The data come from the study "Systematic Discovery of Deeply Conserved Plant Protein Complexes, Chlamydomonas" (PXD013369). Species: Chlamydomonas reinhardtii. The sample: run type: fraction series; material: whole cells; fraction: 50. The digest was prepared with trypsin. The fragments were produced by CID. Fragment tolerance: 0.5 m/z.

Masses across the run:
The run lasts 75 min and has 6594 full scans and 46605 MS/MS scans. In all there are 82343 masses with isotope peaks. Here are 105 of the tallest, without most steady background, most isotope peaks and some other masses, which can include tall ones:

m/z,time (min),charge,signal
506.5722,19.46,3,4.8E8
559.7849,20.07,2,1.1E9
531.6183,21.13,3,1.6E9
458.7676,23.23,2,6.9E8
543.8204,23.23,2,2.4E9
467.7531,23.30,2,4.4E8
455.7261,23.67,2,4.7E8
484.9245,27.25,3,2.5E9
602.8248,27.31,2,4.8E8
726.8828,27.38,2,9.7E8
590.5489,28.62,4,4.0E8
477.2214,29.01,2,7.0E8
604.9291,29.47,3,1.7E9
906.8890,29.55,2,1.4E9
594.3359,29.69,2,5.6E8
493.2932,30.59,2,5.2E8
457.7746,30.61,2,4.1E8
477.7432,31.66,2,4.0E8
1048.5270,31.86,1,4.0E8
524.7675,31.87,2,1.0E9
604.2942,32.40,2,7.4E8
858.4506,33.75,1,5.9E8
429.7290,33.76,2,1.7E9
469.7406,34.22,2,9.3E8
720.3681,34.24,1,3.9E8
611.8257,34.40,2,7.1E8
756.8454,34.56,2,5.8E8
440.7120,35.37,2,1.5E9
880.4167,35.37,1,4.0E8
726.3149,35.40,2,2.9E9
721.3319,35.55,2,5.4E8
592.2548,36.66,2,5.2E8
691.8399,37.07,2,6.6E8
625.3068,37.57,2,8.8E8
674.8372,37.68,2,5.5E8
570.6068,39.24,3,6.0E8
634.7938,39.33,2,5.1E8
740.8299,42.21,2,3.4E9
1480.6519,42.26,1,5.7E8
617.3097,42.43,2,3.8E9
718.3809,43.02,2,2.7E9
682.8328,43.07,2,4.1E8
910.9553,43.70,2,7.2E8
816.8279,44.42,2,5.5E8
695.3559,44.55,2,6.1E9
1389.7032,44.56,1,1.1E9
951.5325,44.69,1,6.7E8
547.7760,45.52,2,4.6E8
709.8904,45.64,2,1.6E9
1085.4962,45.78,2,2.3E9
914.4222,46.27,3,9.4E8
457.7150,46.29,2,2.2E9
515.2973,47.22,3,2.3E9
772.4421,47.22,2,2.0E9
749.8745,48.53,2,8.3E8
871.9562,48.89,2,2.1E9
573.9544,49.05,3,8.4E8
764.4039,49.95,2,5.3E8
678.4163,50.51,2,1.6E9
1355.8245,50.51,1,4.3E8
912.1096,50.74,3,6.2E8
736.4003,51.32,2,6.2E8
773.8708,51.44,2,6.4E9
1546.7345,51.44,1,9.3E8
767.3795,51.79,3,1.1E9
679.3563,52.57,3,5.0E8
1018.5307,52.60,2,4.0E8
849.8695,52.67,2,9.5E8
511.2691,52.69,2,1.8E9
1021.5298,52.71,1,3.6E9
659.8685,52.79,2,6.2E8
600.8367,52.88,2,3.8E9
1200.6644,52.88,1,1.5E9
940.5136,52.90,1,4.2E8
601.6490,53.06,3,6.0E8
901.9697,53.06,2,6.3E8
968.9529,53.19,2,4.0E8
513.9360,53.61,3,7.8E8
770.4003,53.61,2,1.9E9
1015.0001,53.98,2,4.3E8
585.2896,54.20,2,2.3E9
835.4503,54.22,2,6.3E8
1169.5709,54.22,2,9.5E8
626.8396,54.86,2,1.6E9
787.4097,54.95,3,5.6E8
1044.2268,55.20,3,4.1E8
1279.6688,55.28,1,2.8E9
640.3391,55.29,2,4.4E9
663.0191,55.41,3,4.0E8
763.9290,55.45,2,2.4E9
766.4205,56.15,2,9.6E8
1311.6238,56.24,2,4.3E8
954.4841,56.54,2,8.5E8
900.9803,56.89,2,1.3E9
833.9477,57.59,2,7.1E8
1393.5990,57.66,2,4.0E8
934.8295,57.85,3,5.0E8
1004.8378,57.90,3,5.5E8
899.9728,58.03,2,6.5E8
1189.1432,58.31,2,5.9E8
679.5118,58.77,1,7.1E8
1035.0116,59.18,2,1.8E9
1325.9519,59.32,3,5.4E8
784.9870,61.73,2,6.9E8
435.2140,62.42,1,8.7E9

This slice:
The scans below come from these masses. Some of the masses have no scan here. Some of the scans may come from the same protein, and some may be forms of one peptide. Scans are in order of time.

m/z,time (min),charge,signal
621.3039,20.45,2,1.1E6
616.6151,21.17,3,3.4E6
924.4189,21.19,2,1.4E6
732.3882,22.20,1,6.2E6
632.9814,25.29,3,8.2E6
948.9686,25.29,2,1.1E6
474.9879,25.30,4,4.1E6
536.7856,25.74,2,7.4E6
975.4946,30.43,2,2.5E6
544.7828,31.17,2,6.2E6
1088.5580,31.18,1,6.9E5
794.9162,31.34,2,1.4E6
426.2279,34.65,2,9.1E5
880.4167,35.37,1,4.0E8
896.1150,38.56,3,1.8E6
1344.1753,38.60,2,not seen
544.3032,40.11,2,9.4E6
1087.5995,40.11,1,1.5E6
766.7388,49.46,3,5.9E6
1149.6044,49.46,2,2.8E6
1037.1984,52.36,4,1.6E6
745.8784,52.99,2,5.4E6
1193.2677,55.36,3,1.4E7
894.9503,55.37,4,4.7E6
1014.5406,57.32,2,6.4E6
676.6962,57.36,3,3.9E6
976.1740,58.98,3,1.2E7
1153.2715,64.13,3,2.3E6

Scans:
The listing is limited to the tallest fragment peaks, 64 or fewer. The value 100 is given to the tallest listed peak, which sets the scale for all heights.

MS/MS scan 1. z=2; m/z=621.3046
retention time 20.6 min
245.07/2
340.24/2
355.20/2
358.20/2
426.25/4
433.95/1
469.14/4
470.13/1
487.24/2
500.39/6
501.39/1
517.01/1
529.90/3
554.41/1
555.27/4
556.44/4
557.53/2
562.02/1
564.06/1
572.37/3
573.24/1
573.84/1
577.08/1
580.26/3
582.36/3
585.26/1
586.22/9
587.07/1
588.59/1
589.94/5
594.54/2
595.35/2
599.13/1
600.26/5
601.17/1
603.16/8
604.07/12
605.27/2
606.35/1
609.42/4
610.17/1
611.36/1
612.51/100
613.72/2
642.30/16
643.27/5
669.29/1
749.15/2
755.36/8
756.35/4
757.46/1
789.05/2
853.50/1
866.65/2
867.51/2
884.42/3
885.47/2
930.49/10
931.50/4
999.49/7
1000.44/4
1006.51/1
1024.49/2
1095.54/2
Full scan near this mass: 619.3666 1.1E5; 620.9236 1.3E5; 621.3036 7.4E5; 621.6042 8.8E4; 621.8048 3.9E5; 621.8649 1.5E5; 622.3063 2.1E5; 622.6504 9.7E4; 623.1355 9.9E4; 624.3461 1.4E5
Top hit: ELDELSEAHAK, confident
From: Uncharacterized protein (CHLRE_06g255100v5, A0A2K3DMB8)
Labelled peaks: y4 426.25, y5 555.27, y6 642.30, y7 755.36, y8 884.42, y9 999.49, y9^2+ 500.39, b3 358.20, b4 487.24, b5 600.26, b4-H2O 469.14, b5-H2O 582.36, a5 572.37, p-H2O^2+ 612.51, b4-H2O 13C 470.13, b5 13C 601.17, y6 13C 643.27, y7 13C 756.35, y8 13C 885.47, y9 13C 1000.44

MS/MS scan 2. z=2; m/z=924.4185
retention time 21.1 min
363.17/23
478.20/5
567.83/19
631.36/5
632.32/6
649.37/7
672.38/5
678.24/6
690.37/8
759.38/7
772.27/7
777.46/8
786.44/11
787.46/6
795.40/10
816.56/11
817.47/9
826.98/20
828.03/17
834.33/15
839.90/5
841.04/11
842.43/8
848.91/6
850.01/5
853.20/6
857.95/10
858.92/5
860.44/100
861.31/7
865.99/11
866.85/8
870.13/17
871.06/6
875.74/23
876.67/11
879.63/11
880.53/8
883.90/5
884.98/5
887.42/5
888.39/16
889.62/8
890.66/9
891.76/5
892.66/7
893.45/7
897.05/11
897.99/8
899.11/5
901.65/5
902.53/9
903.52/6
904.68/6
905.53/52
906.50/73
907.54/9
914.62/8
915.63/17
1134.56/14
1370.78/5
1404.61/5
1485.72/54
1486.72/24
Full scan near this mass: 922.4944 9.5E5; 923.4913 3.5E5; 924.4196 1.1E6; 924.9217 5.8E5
Top hit: AAAAAAATDANDRAEDMGR, probable
From: Uncharacterized protein (CHLRE_06g255100v5, A0A2K3DMB8)
Labelled peaks: y3 363.17, y4 478.20, y6 678.24, y7 834.33, y10 1134.56, y10^2+ 567.83, b15 1370.78, b16 1485.72, y13-NH3 1404.61, p-H2O^2+ 915.63, b16 13C 1486.72

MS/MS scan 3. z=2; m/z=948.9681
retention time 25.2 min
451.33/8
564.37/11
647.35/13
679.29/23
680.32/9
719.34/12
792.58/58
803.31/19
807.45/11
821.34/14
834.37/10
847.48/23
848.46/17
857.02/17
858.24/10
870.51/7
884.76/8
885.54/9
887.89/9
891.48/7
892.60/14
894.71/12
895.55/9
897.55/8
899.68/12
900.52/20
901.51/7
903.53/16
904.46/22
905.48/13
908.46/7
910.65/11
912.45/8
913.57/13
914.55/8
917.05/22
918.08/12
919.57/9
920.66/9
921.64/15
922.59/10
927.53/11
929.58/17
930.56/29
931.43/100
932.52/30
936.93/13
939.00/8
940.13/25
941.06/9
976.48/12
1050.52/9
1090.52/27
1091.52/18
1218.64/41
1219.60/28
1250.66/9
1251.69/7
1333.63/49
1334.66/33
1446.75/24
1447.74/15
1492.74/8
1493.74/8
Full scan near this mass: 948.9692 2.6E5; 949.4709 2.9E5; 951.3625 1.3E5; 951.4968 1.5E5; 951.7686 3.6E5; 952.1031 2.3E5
Top hit: LAEHLDKNEAELETER, confident
From: Uncharacterized protein (CHLRE_06g255100v5, A0A2K3DMB8)
Labelled peaks: y5 647.35, y7 847.48, y8 976.48, y9 1090.52, y10 1218.64, y11 1333.63, y12 1446.75, y13^2+ 792.58, y14^2+ 857.02, y15^2+ 892.60, b4 451.33, b5 564.37, b6 679.29, b7 807.45, b8 921.64, b9 1050.52, b11 1250.66, b13 1492.74, b8-H2O 903.53, b8-NH3 904.46, p-H2O^2+ 940.13, b6 13C 680.32, b8-NH3 13C 905.48, b8 13C 922.59, y9 13C 1091.52, y10 13C 1219.60, b11 13C 1251.69, y11 13C 1334.66, y12 13C 1447.74, b13 13C 1493.74

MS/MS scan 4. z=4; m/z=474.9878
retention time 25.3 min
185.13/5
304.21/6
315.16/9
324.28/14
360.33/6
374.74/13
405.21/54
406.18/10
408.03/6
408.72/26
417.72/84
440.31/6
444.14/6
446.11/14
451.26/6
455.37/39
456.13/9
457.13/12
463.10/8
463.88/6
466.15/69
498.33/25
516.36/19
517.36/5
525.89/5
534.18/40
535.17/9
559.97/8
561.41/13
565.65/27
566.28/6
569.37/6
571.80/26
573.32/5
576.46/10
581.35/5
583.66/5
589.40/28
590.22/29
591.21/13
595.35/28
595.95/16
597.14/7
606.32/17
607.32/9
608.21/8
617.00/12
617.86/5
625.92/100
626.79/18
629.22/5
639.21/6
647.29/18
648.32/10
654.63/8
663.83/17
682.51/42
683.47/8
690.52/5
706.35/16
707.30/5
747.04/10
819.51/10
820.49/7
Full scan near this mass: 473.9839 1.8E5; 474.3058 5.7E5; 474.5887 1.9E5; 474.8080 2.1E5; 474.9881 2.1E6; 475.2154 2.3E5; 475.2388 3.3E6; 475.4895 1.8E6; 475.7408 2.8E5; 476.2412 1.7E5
Top hit: LAEHLDKNEAELETER, confident
From: Uncharacterized protein (CHLRE_06g255100v5, A0A2K3DMB8)
Labelled peaks: y2 304.21, y3 405.21, y4 534.18, y5 647.29, y5^2+ 324.28, y14^3+ 571.80, b2 185.13, b4 451.26, b9^2+ 525.89, b10^2+ 561.41, b10^3+ 374.74, b11^2+ 625.92, b11^3+ 417.72, b12^2+ 682.51, b12^3+ 455.37, b13^2+ 747.04, y5-H2O 629.22, b11-H2O^2+ 617.00, y3 13C 406.18, y4 13C 535.17

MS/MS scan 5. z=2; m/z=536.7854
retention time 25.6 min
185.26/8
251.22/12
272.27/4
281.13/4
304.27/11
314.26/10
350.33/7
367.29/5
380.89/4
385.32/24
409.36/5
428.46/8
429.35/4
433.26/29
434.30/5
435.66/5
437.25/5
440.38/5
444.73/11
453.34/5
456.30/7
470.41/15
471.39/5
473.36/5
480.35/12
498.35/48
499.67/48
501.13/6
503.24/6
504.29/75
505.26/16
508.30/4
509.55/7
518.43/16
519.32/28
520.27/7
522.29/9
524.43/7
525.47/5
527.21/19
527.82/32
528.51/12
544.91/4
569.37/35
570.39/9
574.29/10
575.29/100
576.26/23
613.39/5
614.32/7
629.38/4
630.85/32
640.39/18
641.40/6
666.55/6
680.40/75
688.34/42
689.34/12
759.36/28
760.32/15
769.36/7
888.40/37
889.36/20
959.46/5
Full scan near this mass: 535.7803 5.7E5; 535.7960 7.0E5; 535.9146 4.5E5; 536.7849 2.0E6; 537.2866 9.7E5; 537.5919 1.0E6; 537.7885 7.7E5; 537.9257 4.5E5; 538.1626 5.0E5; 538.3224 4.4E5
Top hit: LAEALAAEER, confident
From: Uncharacterized protein (CHLRE_06g255100v5, A0A2K3DMB8)
Labelled peaks: y2 304.27, y3 433.26, y4 504.29, y5 575.29, y6 688.34, y7 759.36, y8 888.40, y8^2+ 444.73, y9 959.46, b2 185.26, b3 314.26, b4 385.32, b5 498.35, b6 569.37, b7 640.39, b8 769.36, b4-H2O 367.29, b5-H2O or y9^2+ 480.35, p-H2O^2+ 527.82, y3 13C 434.30, y4 13C 505.26, b6 13C 570.39, y5 13C 576.26, b7 13C 641.40, y6 13C 689.34, y7 13C 760.32, y8 13C 889.36

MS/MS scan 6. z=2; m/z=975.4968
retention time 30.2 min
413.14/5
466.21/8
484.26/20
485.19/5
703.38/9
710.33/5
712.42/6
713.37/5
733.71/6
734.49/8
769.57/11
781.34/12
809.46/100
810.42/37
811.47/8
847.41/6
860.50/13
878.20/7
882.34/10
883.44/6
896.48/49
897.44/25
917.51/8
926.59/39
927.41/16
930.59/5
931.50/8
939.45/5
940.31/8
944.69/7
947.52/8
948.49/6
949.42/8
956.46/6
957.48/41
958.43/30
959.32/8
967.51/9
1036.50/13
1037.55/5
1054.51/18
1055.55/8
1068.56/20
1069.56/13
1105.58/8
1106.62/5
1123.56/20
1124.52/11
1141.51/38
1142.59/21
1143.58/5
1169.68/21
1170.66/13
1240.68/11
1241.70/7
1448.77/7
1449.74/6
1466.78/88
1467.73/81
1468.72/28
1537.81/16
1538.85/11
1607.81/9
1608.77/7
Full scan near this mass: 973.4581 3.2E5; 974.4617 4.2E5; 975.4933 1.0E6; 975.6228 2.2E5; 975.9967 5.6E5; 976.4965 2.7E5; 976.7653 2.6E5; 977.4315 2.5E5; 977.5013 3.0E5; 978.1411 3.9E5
Top hit: SPVEAPEATTASPPSNAPVK, confident
From: Uncharacterized protein (CHLRE_06g255100v5, A0A2K3DMB8)
Labelled peaks: y7 712.42, y8 809.46, y9 896.48, y10 967.51, y11 1068.56, y12 1169.68, y13 1240.68, y15 1466.78, y16 1537.81, y16^2+ 769.57, b4 413.14, b5 484.26, b7 710.33, b8 781.34, b9 882.34, b11 1054.51, b12 1141.51, b17 1607.81, y10-H2O 949.42, y15-H2O 1448.77, b5-H2O 466.21, b11-H2O 1036.50, b12-H2O 1123.56, b5 13C 485.19, y8 13C 810.42, y9 13C 897.44, b11-H2O 13C 1037.55, b11 13C 1055.55, y11 13C 1069.56, b12-H2O 13C 1124.52, b12 13C 1142.59, y12 13C 1170.66, y13 13C 1241.70, y15 13C 1467.73, y16 13C 1538.85, b17 13C 1608.77

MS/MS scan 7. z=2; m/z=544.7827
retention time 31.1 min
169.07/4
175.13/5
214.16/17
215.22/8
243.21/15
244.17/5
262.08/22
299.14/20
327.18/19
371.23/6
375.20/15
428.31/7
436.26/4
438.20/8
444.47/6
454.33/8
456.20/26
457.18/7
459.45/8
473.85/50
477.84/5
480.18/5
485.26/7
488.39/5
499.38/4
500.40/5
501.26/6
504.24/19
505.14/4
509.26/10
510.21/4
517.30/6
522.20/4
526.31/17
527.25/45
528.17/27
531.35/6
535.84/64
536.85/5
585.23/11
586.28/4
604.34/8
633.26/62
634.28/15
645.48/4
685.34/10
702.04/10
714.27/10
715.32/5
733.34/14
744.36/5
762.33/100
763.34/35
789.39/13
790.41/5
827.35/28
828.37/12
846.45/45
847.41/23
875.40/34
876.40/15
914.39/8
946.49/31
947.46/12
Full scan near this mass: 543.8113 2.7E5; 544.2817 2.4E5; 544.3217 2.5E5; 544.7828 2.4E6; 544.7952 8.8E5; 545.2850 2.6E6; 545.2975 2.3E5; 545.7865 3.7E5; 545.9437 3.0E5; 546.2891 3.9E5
Top hit: AAALEEELSR, confident
From: Uncharacterized protein (CHLRE_06g255100v5, A0A2K3DMB8)
Labelled peaks: y1 175.13, y2 262.08, y3 375.20, y4 504.24, y5 633.26, y6 762.33, y7 875.40, y8 946.49, y8^2+ 473.85, y9^2+ 509.26, b3 214.16, b4 327.18, b5 456.20, b6 585.23, b7 714.27, b8 827.35, b9 914.39, y6-H2O 744.36, a4 299.14, a5 428.31, p-H2O^2+ 535.84, b5 13C 457.18, y4 13C 505.14, b6 13C 586.28, y5 13C 634.28, b7 13C 715.32, y6 13C 763.34, b8 13C 828.37, y7 13C 876.40, y8 13C 947.46

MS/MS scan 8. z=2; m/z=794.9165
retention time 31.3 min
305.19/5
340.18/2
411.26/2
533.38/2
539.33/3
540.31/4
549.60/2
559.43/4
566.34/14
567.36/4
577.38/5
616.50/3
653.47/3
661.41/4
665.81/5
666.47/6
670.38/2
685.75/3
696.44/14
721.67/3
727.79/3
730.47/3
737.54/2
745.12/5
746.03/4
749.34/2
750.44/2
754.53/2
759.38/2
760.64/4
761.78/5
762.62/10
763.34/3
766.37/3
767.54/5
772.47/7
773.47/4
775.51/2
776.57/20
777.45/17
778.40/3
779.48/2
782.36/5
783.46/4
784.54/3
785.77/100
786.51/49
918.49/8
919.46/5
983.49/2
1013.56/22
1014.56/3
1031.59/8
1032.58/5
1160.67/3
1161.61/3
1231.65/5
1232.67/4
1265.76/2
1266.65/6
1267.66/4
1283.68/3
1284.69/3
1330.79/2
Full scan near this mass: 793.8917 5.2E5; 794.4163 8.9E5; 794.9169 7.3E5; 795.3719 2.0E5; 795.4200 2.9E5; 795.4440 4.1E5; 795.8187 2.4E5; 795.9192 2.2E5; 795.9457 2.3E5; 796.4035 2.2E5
Top hit: QEVAELKEQLDSAK isolated at M+1, confident
From: Uncharacterized protein (CHLRE_06g255100v5, A0A2K3DMB8)
Labelled peaks: y3 305.19, y5 533.38, y6 661.41, y8 918.49, y9 1031.59, y10 1160.67, y11 1231.65, y12 1330.79, b6 670.38, b11 1283.68, y7-H2O 772.47, y9-H2O 1013.56, b3-NH3 340.18, b4-NH3 411.26, b5-H2O 539.33, b5-NH3 540.31, b11-H2O 1265.76, b11-NH3 1266.65, p-H2O^2+ 785.77, y8 13C 919.46, y9 13C 1032.58, y10 13C 1161.61, y11 13C 1232.67, b11-NH3 13C 1267.66, b11 13C 1284.69

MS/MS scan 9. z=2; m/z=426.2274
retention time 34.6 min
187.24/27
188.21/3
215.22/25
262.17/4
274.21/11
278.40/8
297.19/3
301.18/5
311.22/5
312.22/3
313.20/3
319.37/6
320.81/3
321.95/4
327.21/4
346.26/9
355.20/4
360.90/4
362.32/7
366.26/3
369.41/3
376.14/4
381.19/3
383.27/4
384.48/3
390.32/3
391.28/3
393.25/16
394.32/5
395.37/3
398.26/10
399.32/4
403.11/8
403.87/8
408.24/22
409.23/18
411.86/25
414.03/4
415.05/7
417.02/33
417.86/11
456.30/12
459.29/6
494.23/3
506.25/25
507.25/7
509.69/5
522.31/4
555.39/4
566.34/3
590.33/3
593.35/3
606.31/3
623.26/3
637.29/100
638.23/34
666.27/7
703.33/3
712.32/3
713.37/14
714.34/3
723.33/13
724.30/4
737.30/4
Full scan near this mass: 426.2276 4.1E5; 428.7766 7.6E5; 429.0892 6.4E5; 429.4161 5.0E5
Top hit: TLMLMSR, confident
From: Protein phosphatase (CHLRE_06g257850v5, A0A2K3DMI8)
Labelled peaks: y2 262.17, y3 393.25, y4 506.25, y5 637.29, b2 215.22, b3 346.26, b4 459.29, b5 590.33, a2 187.24, p-H2O^2+ 417.02, y3 13C 394.32, y4 13C 507.25, y5 13C 638.23

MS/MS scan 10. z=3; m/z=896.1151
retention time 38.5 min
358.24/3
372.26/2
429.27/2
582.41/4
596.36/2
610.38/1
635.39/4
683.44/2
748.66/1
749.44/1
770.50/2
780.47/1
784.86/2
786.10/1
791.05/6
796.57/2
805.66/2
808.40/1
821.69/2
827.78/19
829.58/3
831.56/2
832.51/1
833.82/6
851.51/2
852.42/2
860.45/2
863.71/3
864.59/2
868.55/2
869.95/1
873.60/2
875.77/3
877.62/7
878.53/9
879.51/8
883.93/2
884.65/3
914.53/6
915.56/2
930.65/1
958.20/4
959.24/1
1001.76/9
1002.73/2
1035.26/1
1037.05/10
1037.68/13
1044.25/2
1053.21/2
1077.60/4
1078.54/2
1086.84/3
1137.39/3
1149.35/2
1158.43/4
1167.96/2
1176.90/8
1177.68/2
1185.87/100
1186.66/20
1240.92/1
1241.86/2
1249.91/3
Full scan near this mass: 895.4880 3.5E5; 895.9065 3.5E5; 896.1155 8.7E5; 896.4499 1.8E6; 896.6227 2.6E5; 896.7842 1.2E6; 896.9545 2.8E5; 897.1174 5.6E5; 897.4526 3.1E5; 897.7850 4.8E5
Top hit: TSQPTVASGSISHQDLYSGSTPLPAGK, confident
From: Protein phosphatase (CHLRE_06g257850v5, A0A2K3DMI8)
Labelled peaks: y4 372.26, y6 582.41, y10 914.53, y11 1077.60, y19^2+ 958.20, y20^2+ 1001.76, y21^2+ 1037.05, y22^2+ 1086.84, y23^2+ 1137.39, y24^2+ 1185.87, y25^2+ 1249.91, b16^2+ 805.66, b21^2+ 1053.21, y24-H2O^2+ 1176.90, y25-H2O^3+ or y25-NH3^3+ 827.78, y10 13C 915.56, y11 13C 1078.54

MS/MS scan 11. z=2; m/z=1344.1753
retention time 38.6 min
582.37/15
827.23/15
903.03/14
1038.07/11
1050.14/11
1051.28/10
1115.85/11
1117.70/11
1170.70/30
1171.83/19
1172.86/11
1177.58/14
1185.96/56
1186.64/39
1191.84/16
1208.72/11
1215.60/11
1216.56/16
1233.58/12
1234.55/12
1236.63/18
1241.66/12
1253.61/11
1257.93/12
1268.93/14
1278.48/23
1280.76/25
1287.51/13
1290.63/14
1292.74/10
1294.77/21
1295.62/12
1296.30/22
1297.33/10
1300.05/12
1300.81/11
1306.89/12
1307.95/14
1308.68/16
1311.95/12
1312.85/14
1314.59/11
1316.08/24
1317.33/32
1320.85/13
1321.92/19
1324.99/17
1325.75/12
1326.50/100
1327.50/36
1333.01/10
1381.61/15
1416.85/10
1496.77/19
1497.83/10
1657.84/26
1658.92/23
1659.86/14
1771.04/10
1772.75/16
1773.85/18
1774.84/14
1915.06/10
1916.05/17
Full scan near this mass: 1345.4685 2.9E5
Top hit: TSQPTVASGSISHQDLYSGSTPLPAGK isolated at M+1, probable
From: Protein phosphatase (CHLRE_06g257850v5, A0A2K3DMI8)
Labelled peaks: y6 582.37, y9 827.23, y16 1657.84, y17 1771.04, y19 1915.06, y24^2+ 1185.96, b13 1253.61, b14 1381.61, b15 1496.77, b17 1772.75, b13-NH3 1236.63, b15 13C 1497.83, y16 13C 1658.92, b17 13C 1773.85

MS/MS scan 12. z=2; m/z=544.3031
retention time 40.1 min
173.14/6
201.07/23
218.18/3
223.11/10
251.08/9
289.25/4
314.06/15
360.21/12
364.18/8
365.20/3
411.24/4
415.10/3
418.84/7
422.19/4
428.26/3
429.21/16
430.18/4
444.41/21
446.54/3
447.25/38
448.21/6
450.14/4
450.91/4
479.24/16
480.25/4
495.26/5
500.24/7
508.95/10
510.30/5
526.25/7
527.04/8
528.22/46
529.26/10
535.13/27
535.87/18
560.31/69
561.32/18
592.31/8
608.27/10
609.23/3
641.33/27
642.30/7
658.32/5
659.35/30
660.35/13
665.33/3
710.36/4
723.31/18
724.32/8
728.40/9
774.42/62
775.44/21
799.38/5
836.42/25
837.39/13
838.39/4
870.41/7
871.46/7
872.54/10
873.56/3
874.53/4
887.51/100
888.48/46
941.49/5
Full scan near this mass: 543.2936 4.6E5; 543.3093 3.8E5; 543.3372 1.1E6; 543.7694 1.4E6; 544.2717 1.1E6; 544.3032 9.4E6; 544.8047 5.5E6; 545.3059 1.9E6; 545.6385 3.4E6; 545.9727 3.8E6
Top hit: AELDVLSAAAK, confident
From: Uncharacterized protein (CHLRE_06g255100v5, A0A2K3DMB8)
Labelled peaks: y2 218.18, y3 289.25, y4 360.21, y5 447.25, y6 560.31, y7 659.35, y8 774.42, y9 887.51, y9^2+ 444.41, y10^2+ 508.95, b2 201.07, b3 314.06, b4 429.21, b5 528.22, b6 641.33, b7 728.40, b8 799.38, b9 870.41, b10 941.49, b4-H2O 411.24, b5-H2O 510.30, b7-H2O 710.36, a2 173.14, p-H2O^2+ 535.13, y5 13C 448.21, b5 13C 529.26, y6 13C 561.32, y7 13C 660.35, y8 13C 775.44, y9 13C 888.48

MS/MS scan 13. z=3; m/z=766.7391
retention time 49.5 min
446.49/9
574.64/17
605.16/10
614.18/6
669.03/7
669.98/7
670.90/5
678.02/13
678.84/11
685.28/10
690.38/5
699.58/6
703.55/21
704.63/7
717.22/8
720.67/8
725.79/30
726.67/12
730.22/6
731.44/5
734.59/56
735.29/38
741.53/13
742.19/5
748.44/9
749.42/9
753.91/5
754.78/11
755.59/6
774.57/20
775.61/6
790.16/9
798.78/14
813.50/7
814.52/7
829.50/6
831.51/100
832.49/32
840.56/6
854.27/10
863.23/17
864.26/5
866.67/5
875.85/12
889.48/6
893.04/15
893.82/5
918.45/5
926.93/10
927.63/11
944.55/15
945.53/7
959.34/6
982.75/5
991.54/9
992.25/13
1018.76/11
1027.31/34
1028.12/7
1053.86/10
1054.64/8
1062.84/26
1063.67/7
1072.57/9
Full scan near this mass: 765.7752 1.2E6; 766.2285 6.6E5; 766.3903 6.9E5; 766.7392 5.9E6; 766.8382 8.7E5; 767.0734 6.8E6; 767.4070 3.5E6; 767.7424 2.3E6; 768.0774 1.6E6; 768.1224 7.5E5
Top hit: DKLNAQVATLTAQLGAEQEAAR, confident
From: Uncharacterized protein (CHLRE_06g255100v5, A0A2K3DMB8)
Labelled peaks: y4 446.49, y6 703.55, y7 774.57, y8 831.51, y9 944.55, y10 1072.57, y14^2+ 730.22, b8 840.56, b13^2+ 678.02, b14^2+ 734.59, b16^2+ 798.78, b17^2+ 863.23, b19^2+ 991.54, b20^2+ 1027.31, b21^2+ 1062.84, y8-NH3 814.52, b12-H2O^2+ 605.16, b14-H2O^2+ 725.79, b17-H2O^2+ 854.27, b21-H2O^2+ 1053.86, y6 13C 704.63, y7 13C 775.61, y8 13C 832.49, y9 13C 945.53

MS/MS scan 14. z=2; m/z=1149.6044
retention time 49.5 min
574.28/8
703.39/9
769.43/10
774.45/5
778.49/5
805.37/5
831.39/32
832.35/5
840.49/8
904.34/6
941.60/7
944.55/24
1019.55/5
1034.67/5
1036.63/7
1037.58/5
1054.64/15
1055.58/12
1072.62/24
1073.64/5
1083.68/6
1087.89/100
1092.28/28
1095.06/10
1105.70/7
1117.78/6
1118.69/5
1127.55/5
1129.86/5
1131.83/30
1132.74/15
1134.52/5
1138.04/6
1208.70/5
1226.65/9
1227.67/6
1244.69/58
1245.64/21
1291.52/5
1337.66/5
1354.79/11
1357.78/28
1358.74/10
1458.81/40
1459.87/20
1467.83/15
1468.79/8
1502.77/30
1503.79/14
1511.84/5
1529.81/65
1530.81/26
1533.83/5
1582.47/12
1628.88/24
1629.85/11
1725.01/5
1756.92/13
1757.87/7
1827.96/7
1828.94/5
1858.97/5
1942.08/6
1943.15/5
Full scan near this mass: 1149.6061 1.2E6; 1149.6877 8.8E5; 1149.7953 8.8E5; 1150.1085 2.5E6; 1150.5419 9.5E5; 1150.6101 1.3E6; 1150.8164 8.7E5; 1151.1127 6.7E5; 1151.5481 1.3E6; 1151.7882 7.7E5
The same neutral mass as scan 13, in a different charge state and at about the same time. Recurring here: scan 13's b8, y6, y7, y8, y9 and y10.
Top hit: DKLNAQVATLTAQLGAEQEAAR, confident
From: Uncharacterized protein (CHLRE_06g255100v5, A0A2K3DMB8)
Labelled peaks: y5 574.28, y6 703.39, y7 774.45, y8 831.39, y9 944.55, y10 1072.62, y12 1244.69, y13 1357.78, y14 1458.81, y15 1529.81, y16 1628.88, y17 1756.92, y18 1827.96, y19 1942.08, y21^2+ 1092.28, b7 769.43, b8 840.49, b9 941.60, b10 1054.64, b13 1354.79, b14 1467.83, b17 1725.01, y15-H2O 1511.84, b10-H2O 1036.63, b12-H2O 1208.70, b13-NH3 1337.66, b12 or y12-H2O 1226.65, y8 13C 832.35, y10 13C 1073.64, y12 13C 1245.64, y13 13C 1358.74, y14 13C 1459.87, b14 13C 1468.79, y15 13C 1530.81, y16 13C 1629.85, y17 13C 1757.87, y18 13C 1828.94, y19 13C 1943.15

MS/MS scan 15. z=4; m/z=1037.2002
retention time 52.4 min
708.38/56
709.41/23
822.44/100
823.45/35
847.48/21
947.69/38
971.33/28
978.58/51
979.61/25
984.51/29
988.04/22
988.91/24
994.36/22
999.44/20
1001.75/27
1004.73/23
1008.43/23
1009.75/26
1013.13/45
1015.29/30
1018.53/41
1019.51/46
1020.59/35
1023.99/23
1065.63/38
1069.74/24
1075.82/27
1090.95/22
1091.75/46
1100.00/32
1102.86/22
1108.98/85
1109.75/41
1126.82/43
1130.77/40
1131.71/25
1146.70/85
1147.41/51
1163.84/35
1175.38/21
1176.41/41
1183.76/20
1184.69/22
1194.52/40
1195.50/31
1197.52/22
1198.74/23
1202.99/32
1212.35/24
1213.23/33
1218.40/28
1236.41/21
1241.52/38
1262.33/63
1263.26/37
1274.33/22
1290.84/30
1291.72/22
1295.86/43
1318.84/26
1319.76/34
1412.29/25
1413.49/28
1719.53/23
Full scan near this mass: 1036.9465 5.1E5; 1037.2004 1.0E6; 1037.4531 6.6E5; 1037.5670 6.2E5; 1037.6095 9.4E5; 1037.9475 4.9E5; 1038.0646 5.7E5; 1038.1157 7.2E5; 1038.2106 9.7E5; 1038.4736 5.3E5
Top hit: VHYGGEDAHFISDYGGGMMGVADGVGGWQESGVNPADYSR isolated at M+1, probable
From: Protein phosphatase (CHLRE_06g257850v5, A0A2K3DMI8)
Labelled peaks: y6 708.38, y7 822.44, y9 978.58, y10 1065.63, y11 1194.52, b19^2+ 1013.13, b21^2+ 1090.95, b25^2+ 1262.33, b26^2+ 1290.84, b28^2+ 1412.29, b32^3+ 1075.82, b34^2+ 1719.53, b34^3+ 1146.70, b18^2+ or y18^2+ 947.69, y22^2+ or b22^2+ 1126.82, y6 13C 709.41, y7 13C 823.45, y9 13C 979.61, y11 13C 1195.50

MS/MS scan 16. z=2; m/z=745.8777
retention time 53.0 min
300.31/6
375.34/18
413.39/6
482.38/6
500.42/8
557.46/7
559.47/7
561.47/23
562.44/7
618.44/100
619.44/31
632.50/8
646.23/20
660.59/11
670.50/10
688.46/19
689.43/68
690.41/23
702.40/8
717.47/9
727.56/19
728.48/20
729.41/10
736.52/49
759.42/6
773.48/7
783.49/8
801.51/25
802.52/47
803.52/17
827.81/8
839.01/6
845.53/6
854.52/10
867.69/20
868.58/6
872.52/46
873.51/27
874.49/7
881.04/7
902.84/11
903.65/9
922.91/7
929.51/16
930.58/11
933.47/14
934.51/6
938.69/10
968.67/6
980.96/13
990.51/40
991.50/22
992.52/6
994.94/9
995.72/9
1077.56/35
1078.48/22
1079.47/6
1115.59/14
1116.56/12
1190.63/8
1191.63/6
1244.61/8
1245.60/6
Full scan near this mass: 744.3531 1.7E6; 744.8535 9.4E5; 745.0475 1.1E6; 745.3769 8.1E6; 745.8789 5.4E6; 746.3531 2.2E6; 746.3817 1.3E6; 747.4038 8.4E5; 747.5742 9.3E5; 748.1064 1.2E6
Top hit: VAELSGMLAGWEAR isolated at M+1, confident
From: Uncharacterized protein (CHLRE_06g255100v5, A0A2K3DMB8)
Labelled peaks: y3 375.34, y4 561.47, y5 618.44, y6 689.43, y7 802.52, y8 933.47, y9 990.51, y10 1077.56, y11 1190.63, y12^2+ 660.59, b3 300.31, b4 413.39, b5 500.42, b6 557.46, b7 688.46, b8 801.51, b9 872.52, b10 929.51, b11 1115.59, b12 1244.61, b5-H2O 482.38, b7-H2O 670.50, b8-H2O 783.49, b9-H2O 854.52, a8 773.48, p-H2O^2+ 736.52, y4 13C 562.44, y5 13C 619.44, y6 13C 690.41, y7 13C 803.52, b9 13C 873.51, b10 13C 930.58, y8 13C 934.51, y9 13C 991.50, y10 13C 1078.48, b11 13C 1116.56, y11 13C 1191.63, b12 13C 1245.60

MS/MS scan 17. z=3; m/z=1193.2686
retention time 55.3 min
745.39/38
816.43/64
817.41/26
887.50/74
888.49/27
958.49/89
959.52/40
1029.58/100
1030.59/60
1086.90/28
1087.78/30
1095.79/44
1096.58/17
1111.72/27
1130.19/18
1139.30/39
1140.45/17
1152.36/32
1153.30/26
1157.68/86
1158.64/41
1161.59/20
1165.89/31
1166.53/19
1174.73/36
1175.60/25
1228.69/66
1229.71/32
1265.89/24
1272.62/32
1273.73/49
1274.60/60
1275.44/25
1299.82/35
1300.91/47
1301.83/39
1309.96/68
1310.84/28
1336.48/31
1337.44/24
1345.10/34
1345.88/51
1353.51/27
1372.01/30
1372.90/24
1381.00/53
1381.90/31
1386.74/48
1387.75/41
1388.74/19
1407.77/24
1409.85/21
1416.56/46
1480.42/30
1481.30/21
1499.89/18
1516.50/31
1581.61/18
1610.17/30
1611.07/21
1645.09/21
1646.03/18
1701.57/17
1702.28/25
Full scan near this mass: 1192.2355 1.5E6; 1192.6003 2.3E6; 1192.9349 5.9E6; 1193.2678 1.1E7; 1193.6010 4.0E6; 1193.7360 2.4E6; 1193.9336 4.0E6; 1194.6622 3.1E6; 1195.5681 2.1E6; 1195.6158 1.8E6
Top hit: AASGAGSQQLQQQVTHLQNELSAAQAAAAQAEELR isolated at M+2, likely; or AASGAGSQQLQQQVTHLQN(deam)ELSAAQAAAAQAEELR isolated at M+1, unlikely
Deamidation and a 13C precursor both add about 1 Da.
From: Uncharacterized protein (CHLRE_06g255100v5, A0A2K3DMB8)
Labelled peaks (top candidate): y6 745.39, y7 816.43, y8 887.50, y9 958.49, y10 1029.58, y11 1157.68, y12 1228.69, y13 1299.82, y14 1386.74, y15 1499.89, y21^2+ 1111.72, y22^2+ 1161.59, y25^2+ 1353.51, y26^2+ 1409.85, y29^2+ 1581.61, y30^2+ 1610.17, b21^2+ 1095.79, b22^2+ 1139.30, b23^2+ 1174.73, b25^2+ 1274.60, b26^2+ 1309.96, b27^2+ 1345.10, b28^2+ 1381.00, b29^2+ 1416.56, b30^2+ 1480.42, b33^2+ 1645.09, b34^2+ 1701.57, b22-H2O^2+ 1130.19, y7 13C 817.41, y8 13C 888.49, y9 13C 959.52, y10 13C 1030.59, y11 13C 1158.64, y12 13C 1229.71, y14 13C 1387.75

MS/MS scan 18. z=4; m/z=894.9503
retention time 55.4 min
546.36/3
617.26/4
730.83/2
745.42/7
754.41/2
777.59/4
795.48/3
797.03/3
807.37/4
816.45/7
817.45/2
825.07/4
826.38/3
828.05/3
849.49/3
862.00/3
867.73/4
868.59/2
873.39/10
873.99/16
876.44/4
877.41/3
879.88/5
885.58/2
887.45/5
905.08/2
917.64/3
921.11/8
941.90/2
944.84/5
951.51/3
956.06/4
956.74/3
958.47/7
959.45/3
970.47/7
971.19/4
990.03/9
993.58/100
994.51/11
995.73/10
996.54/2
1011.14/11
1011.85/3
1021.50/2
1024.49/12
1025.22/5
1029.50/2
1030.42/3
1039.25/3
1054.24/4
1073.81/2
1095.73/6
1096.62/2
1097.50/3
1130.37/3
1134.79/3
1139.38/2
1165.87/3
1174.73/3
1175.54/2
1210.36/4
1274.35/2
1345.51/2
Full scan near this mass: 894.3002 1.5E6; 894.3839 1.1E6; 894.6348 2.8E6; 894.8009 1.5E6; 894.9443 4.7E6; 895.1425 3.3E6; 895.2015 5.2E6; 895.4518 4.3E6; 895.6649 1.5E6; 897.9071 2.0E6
Top hit: AASGAGSQQLQQQVTHLQNELSAAQAAAAQAEELR isolated at M+1, probable
From: Uncharacterized protein (CHLRE_06g255100v5, A0A2K3DMB8)
Labelled peaks: y4 546.36, y5 617.26, y6 745.42, y7 816.45, y8 887.45, y9 958.47, y10 1029.50, y7 13C 817.45, y9 13C 959.45

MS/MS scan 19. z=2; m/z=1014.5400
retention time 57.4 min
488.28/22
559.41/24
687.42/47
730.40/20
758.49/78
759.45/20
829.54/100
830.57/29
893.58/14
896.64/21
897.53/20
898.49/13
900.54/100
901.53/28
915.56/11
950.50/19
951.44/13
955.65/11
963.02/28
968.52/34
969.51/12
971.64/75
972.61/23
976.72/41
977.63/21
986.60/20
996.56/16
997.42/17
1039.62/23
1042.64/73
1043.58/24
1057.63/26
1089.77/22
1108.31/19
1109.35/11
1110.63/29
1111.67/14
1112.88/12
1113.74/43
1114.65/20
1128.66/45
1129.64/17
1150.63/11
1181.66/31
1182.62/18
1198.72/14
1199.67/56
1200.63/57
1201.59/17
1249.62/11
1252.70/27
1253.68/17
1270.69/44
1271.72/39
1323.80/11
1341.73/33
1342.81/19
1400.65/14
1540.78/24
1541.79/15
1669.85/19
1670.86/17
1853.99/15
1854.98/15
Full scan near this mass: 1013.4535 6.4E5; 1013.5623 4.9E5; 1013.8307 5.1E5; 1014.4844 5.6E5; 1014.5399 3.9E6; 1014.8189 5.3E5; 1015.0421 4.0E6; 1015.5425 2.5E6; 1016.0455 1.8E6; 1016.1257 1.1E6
Top hit: TAALSALEASAAAAAAQAEALR, confident
From: Uncharacterized protein (CHLRE_06g255100v5, A0A2K3DMB8)
Labelled peaks: y4 488.28, y5 559.41, y6 687.42, y7 758.49, y8 829.54, y9 900.54, y10 971.64, y11 1042.64, y12 1113.74, y13 1200.63, y14 1271.72, y15 1400.65, b10 915.56, b11 986.60, b12 1057.63, b13 1128.66, b14 1199.67, b15 1270.69, b16 1341.73, b18 1540.78, b19 1669.85, b21 1853.99, b11-H2O 968.52, b12-H2O 1039.62, b13-H2O 1110.63, b14-H2O 1181.66, b15-H2O 1252.70, b16-H2O 1323.80, y7 13C 759.45, y8 13C 830.57, y9 13C 901.53, b11-H2O 13C 969.51, y10 13C 972.61, y11 13C 1043.58, b13-H2O 13C 1111.67, y12 13C 1114.65, b13 13C 1129.64, b14-H2O 13C 1182.62, y13 13C 1201.59, b16 13C 1342.81, b18 13C 1541.79, b19 13C 1670.86, b21 13C 1854.98

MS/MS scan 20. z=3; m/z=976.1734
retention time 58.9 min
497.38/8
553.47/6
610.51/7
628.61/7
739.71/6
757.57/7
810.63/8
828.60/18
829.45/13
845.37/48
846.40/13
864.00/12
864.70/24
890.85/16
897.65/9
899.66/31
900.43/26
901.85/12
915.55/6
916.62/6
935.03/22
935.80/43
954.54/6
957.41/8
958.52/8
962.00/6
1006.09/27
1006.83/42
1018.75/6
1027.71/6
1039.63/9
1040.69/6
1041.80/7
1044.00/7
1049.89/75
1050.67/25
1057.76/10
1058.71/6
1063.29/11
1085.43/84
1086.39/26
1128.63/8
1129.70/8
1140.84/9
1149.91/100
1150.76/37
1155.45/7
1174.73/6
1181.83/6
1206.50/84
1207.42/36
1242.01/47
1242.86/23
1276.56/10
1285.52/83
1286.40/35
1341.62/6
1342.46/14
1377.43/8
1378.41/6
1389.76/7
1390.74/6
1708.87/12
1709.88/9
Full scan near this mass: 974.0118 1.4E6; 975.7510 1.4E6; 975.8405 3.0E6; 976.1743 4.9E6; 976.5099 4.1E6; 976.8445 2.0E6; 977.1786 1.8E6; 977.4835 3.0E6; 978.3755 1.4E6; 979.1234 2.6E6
Top hit: TAALSALEASAAAAAAQAEALREQLGAADGR isolated at M+1, possible; or TAALSALEASAAAAAAQ(deam)AEALREQLGAADGR, unlikely; or TAALSALEASAAAAAAQAEALREQ(deam)LGAADGR, unlikely
Deamidation and a 13C precursor both add about 1 Da.
From: Uncharacterized protein (CHLRE_06g255100v5, A0A2K3DMB8)
Labelled peaks (top candidate): y17^2+ 864.00, y18^2+ 899.66, y19^2+ 935.03, y22^2+ 1049.89, y23^2+ 1085.43, y24^2+ 1149.91, y25^2+ 1206.50, y26^2+ 1242.01, y27^2+ 1285.52, y29^2+ 1377.43, b8 757.57, b10 915.55, b12 1057.76, b13 1128.63, y17-H2O 1708.87, y24-H2O^2+ 1140.84, b6-H2O 497.38, b12-H2O 1039.63, a11 958.52, y16^2+ or b9 828.60, y18-H2O^2+ or y18-NH3^2+ 890.85, b12-H2O 13C 1040.69, b12 13C 1058.71, y17-H2O 13C 1709.88

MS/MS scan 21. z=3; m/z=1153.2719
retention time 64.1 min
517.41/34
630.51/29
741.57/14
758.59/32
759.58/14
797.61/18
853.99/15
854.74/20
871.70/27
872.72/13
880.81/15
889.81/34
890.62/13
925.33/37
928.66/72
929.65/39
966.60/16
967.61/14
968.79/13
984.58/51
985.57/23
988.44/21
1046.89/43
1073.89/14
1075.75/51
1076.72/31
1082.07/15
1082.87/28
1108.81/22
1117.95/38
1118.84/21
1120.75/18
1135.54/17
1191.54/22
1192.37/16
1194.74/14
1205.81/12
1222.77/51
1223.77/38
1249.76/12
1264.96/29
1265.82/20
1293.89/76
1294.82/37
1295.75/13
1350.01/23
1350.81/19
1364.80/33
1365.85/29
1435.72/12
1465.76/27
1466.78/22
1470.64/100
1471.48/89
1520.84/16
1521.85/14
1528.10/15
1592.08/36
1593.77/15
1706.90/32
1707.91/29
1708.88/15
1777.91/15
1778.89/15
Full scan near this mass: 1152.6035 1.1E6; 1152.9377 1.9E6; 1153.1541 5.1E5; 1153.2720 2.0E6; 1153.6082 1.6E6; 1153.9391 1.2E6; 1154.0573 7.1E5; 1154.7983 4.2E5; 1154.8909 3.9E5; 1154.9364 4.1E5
Top hit: QPAGPSSGSSGAPLGTIGAIAASGVAAFFGLQLNQQK isolated at M+2, probable
From: Uncharacterized protein (CHLRE_06g255100v5, A0A2K3DMB8)
Labelled peaks: y4 517.41, y5 630.51, y6 758.59, y7 871.70, y8 928.66, y9 1075.75, y10 1222.77, y11 1293.89, y12 1364.80, y14 1520.84, b12 984.58, b14 1194.74, b17 1465.76, b19 1593.77, b19^2+ 797.61, b20 1706.90, b20^2+ 853.99, b21 1777.91, b21^2+ 889.81, b22^2+ 925.33, b25^2+ 1046.89, b26^2+ 1082.07, b27^2+ 1117.95, b28^2+ 1191.54, b29^2+ 1264.96, b31^2+ 1350.01, b33^2+ 1470.64, y10-NH3 1205.81, b12-H2O 966.60, b21-H2O^2+ 880.81, b27-H2O^2+ 1108.81, y6-NH3 or a9 741.57, y6 13C 759.58, y7 13C 872.72, y8 13C 929.65, b12 13C 985.57, y9 13C 1076.72, y10 13C 1223.77, y11 13C 1294.82, y12 13C 1365.85, b17 13C 1466.78, y14 13C 1521.85, b20 13C 1707.91, b21 13C 1778.89

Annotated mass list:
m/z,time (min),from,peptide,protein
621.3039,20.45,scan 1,ELDELSEAHAK,Uncharacterized protein (A0A2K3DMB8)
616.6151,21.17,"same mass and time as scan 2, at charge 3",AAAAAAATDANDRAEDMGR,Uncharacterized protein (A0A2K3DMB8)
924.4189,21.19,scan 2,AAAAAAATDANDRAEDMGR,Uncharacterized protein (A0A2K3DMB8)
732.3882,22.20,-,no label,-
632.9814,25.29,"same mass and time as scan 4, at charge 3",LAEHLDKNEAELETER,Uncharacterized protein (A0A2K3DMB8)
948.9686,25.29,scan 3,LAEHLDKNEAELETER,Uncharacterized protein (A0A2K3DMB8)
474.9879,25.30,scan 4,LAEHLDKNEAELETER,Uncharacterized protein (A0A2K3DMB8)
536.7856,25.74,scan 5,LAEALAAEER,Uncharacterized protein (A0A2K3DMB8)
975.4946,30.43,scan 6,SPVEAPEATTASPPSNAPVK,Uncharacterized protein (A0A2K3DMB8)
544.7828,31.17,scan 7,AAALEEELSR,Uncharacterized protein (A0A2K3DMB8)
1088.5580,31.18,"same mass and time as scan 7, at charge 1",AAALEEELSR,Uncharacterized protein (A0A2K3DMB8)
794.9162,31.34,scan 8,QEVAELKEQLDSAK isolated at M+1,Uncharacterized protein (A0A2K3DMB8)
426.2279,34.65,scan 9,TLMLMSR,Protein phosphatase (A0A2K3DMI8)
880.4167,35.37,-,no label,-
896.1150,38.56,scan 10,TSQPTVASGSISHQDLYSGSTPLPAGK,Protein phosphatase (A0A2K3DMI8)
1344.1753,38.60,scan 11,TSQPTVASGSISHQDLYSGSTPLPAGK isolated at M+1,Protein phosphatase (A0A2K3DMI8)
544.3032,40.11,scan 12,AELDVLSAAAK,Uncharacterized protein (A0A2K3DMB8)
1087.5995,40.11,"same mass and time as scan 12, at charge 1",AELDVLSAAAK,Uncharacterized protein (A0A2K3DMB8)
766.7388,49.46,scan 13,DKLNAQVATLTAQLGAEQEAAR,Uncharacterized protein (A0A2K3DMB8)
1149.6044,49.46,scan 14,DKLNAQVATLTAQLGAEQEAAR,Uncharacterized protein (A0A2K3DMB8)
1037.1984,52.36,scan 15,VHYGGEDAHFISDYGGGMMGVADGVGGWQESGVNPADYSR isolated at M+1,Protein phosphatase (A0A2K3DMI8)
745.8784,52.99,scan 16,VAELSGMLAGWEAR isolated at M+1,Uncharacterized protein (A0A2K3DMB8)
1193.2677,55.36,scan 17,AASGAGSQQLQQQVTHLQNELSAAQAAAAQAEELR isolated at M+2 (uncertain),Uncharacterized protein (A0A2K3DMB8)
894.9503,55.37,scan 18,AASGAGSQQLQQQVTHLQNELSAAQAAAAQAEELR isolated at M+1,Uncharacterized protein (A0A2K3DMB8)
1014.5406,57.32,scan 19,TAALSALEASAAAAAAQAEALR,Uncharacterized protein (A0A2K3DMB8)
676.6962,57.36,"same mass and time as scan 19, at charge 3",TAALSALEASAAAAAAQAEALR,Uncharacterized protein (A0A2K3DMB8)
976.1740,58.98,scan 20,TAALSALEASAAAAAAQAEALREQLGAADGR isolated at M+1 (uncertain),Uncharacterized protein (A0A2K3DMB8)
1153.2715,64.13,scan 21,QPAGPSSGSSGAPLGTIGAIAASGVAAFFGLQLNQQK isolated at M+2,Uncharacterized protein (A0A2K3DMB8)

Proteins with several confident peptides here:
- Scans 1, 2, 3, 4, 5, 6, 7, 8, 12, 13, 14, 16, 17, 18, 19, 20 and 21: 14 peptides of Uncharacterized protein (CHLRE_06g255100v5, A0A2K3DMB8). These scans cover residues 63-82, 86-122, 140-161, 218-228, 305-335, 360-369, 392-401, 484-502, 507-522, 531-541, 616-629, 684-697 and 705-739 of its 917 residues.
- Scans 9, 10, 11 and 15: 3 peptides of Protein phosphatase (CHLRE_06g257850v5, A0A2K3DMI8). These scans cover residues 33-59 and 76-122 of its 374 residues.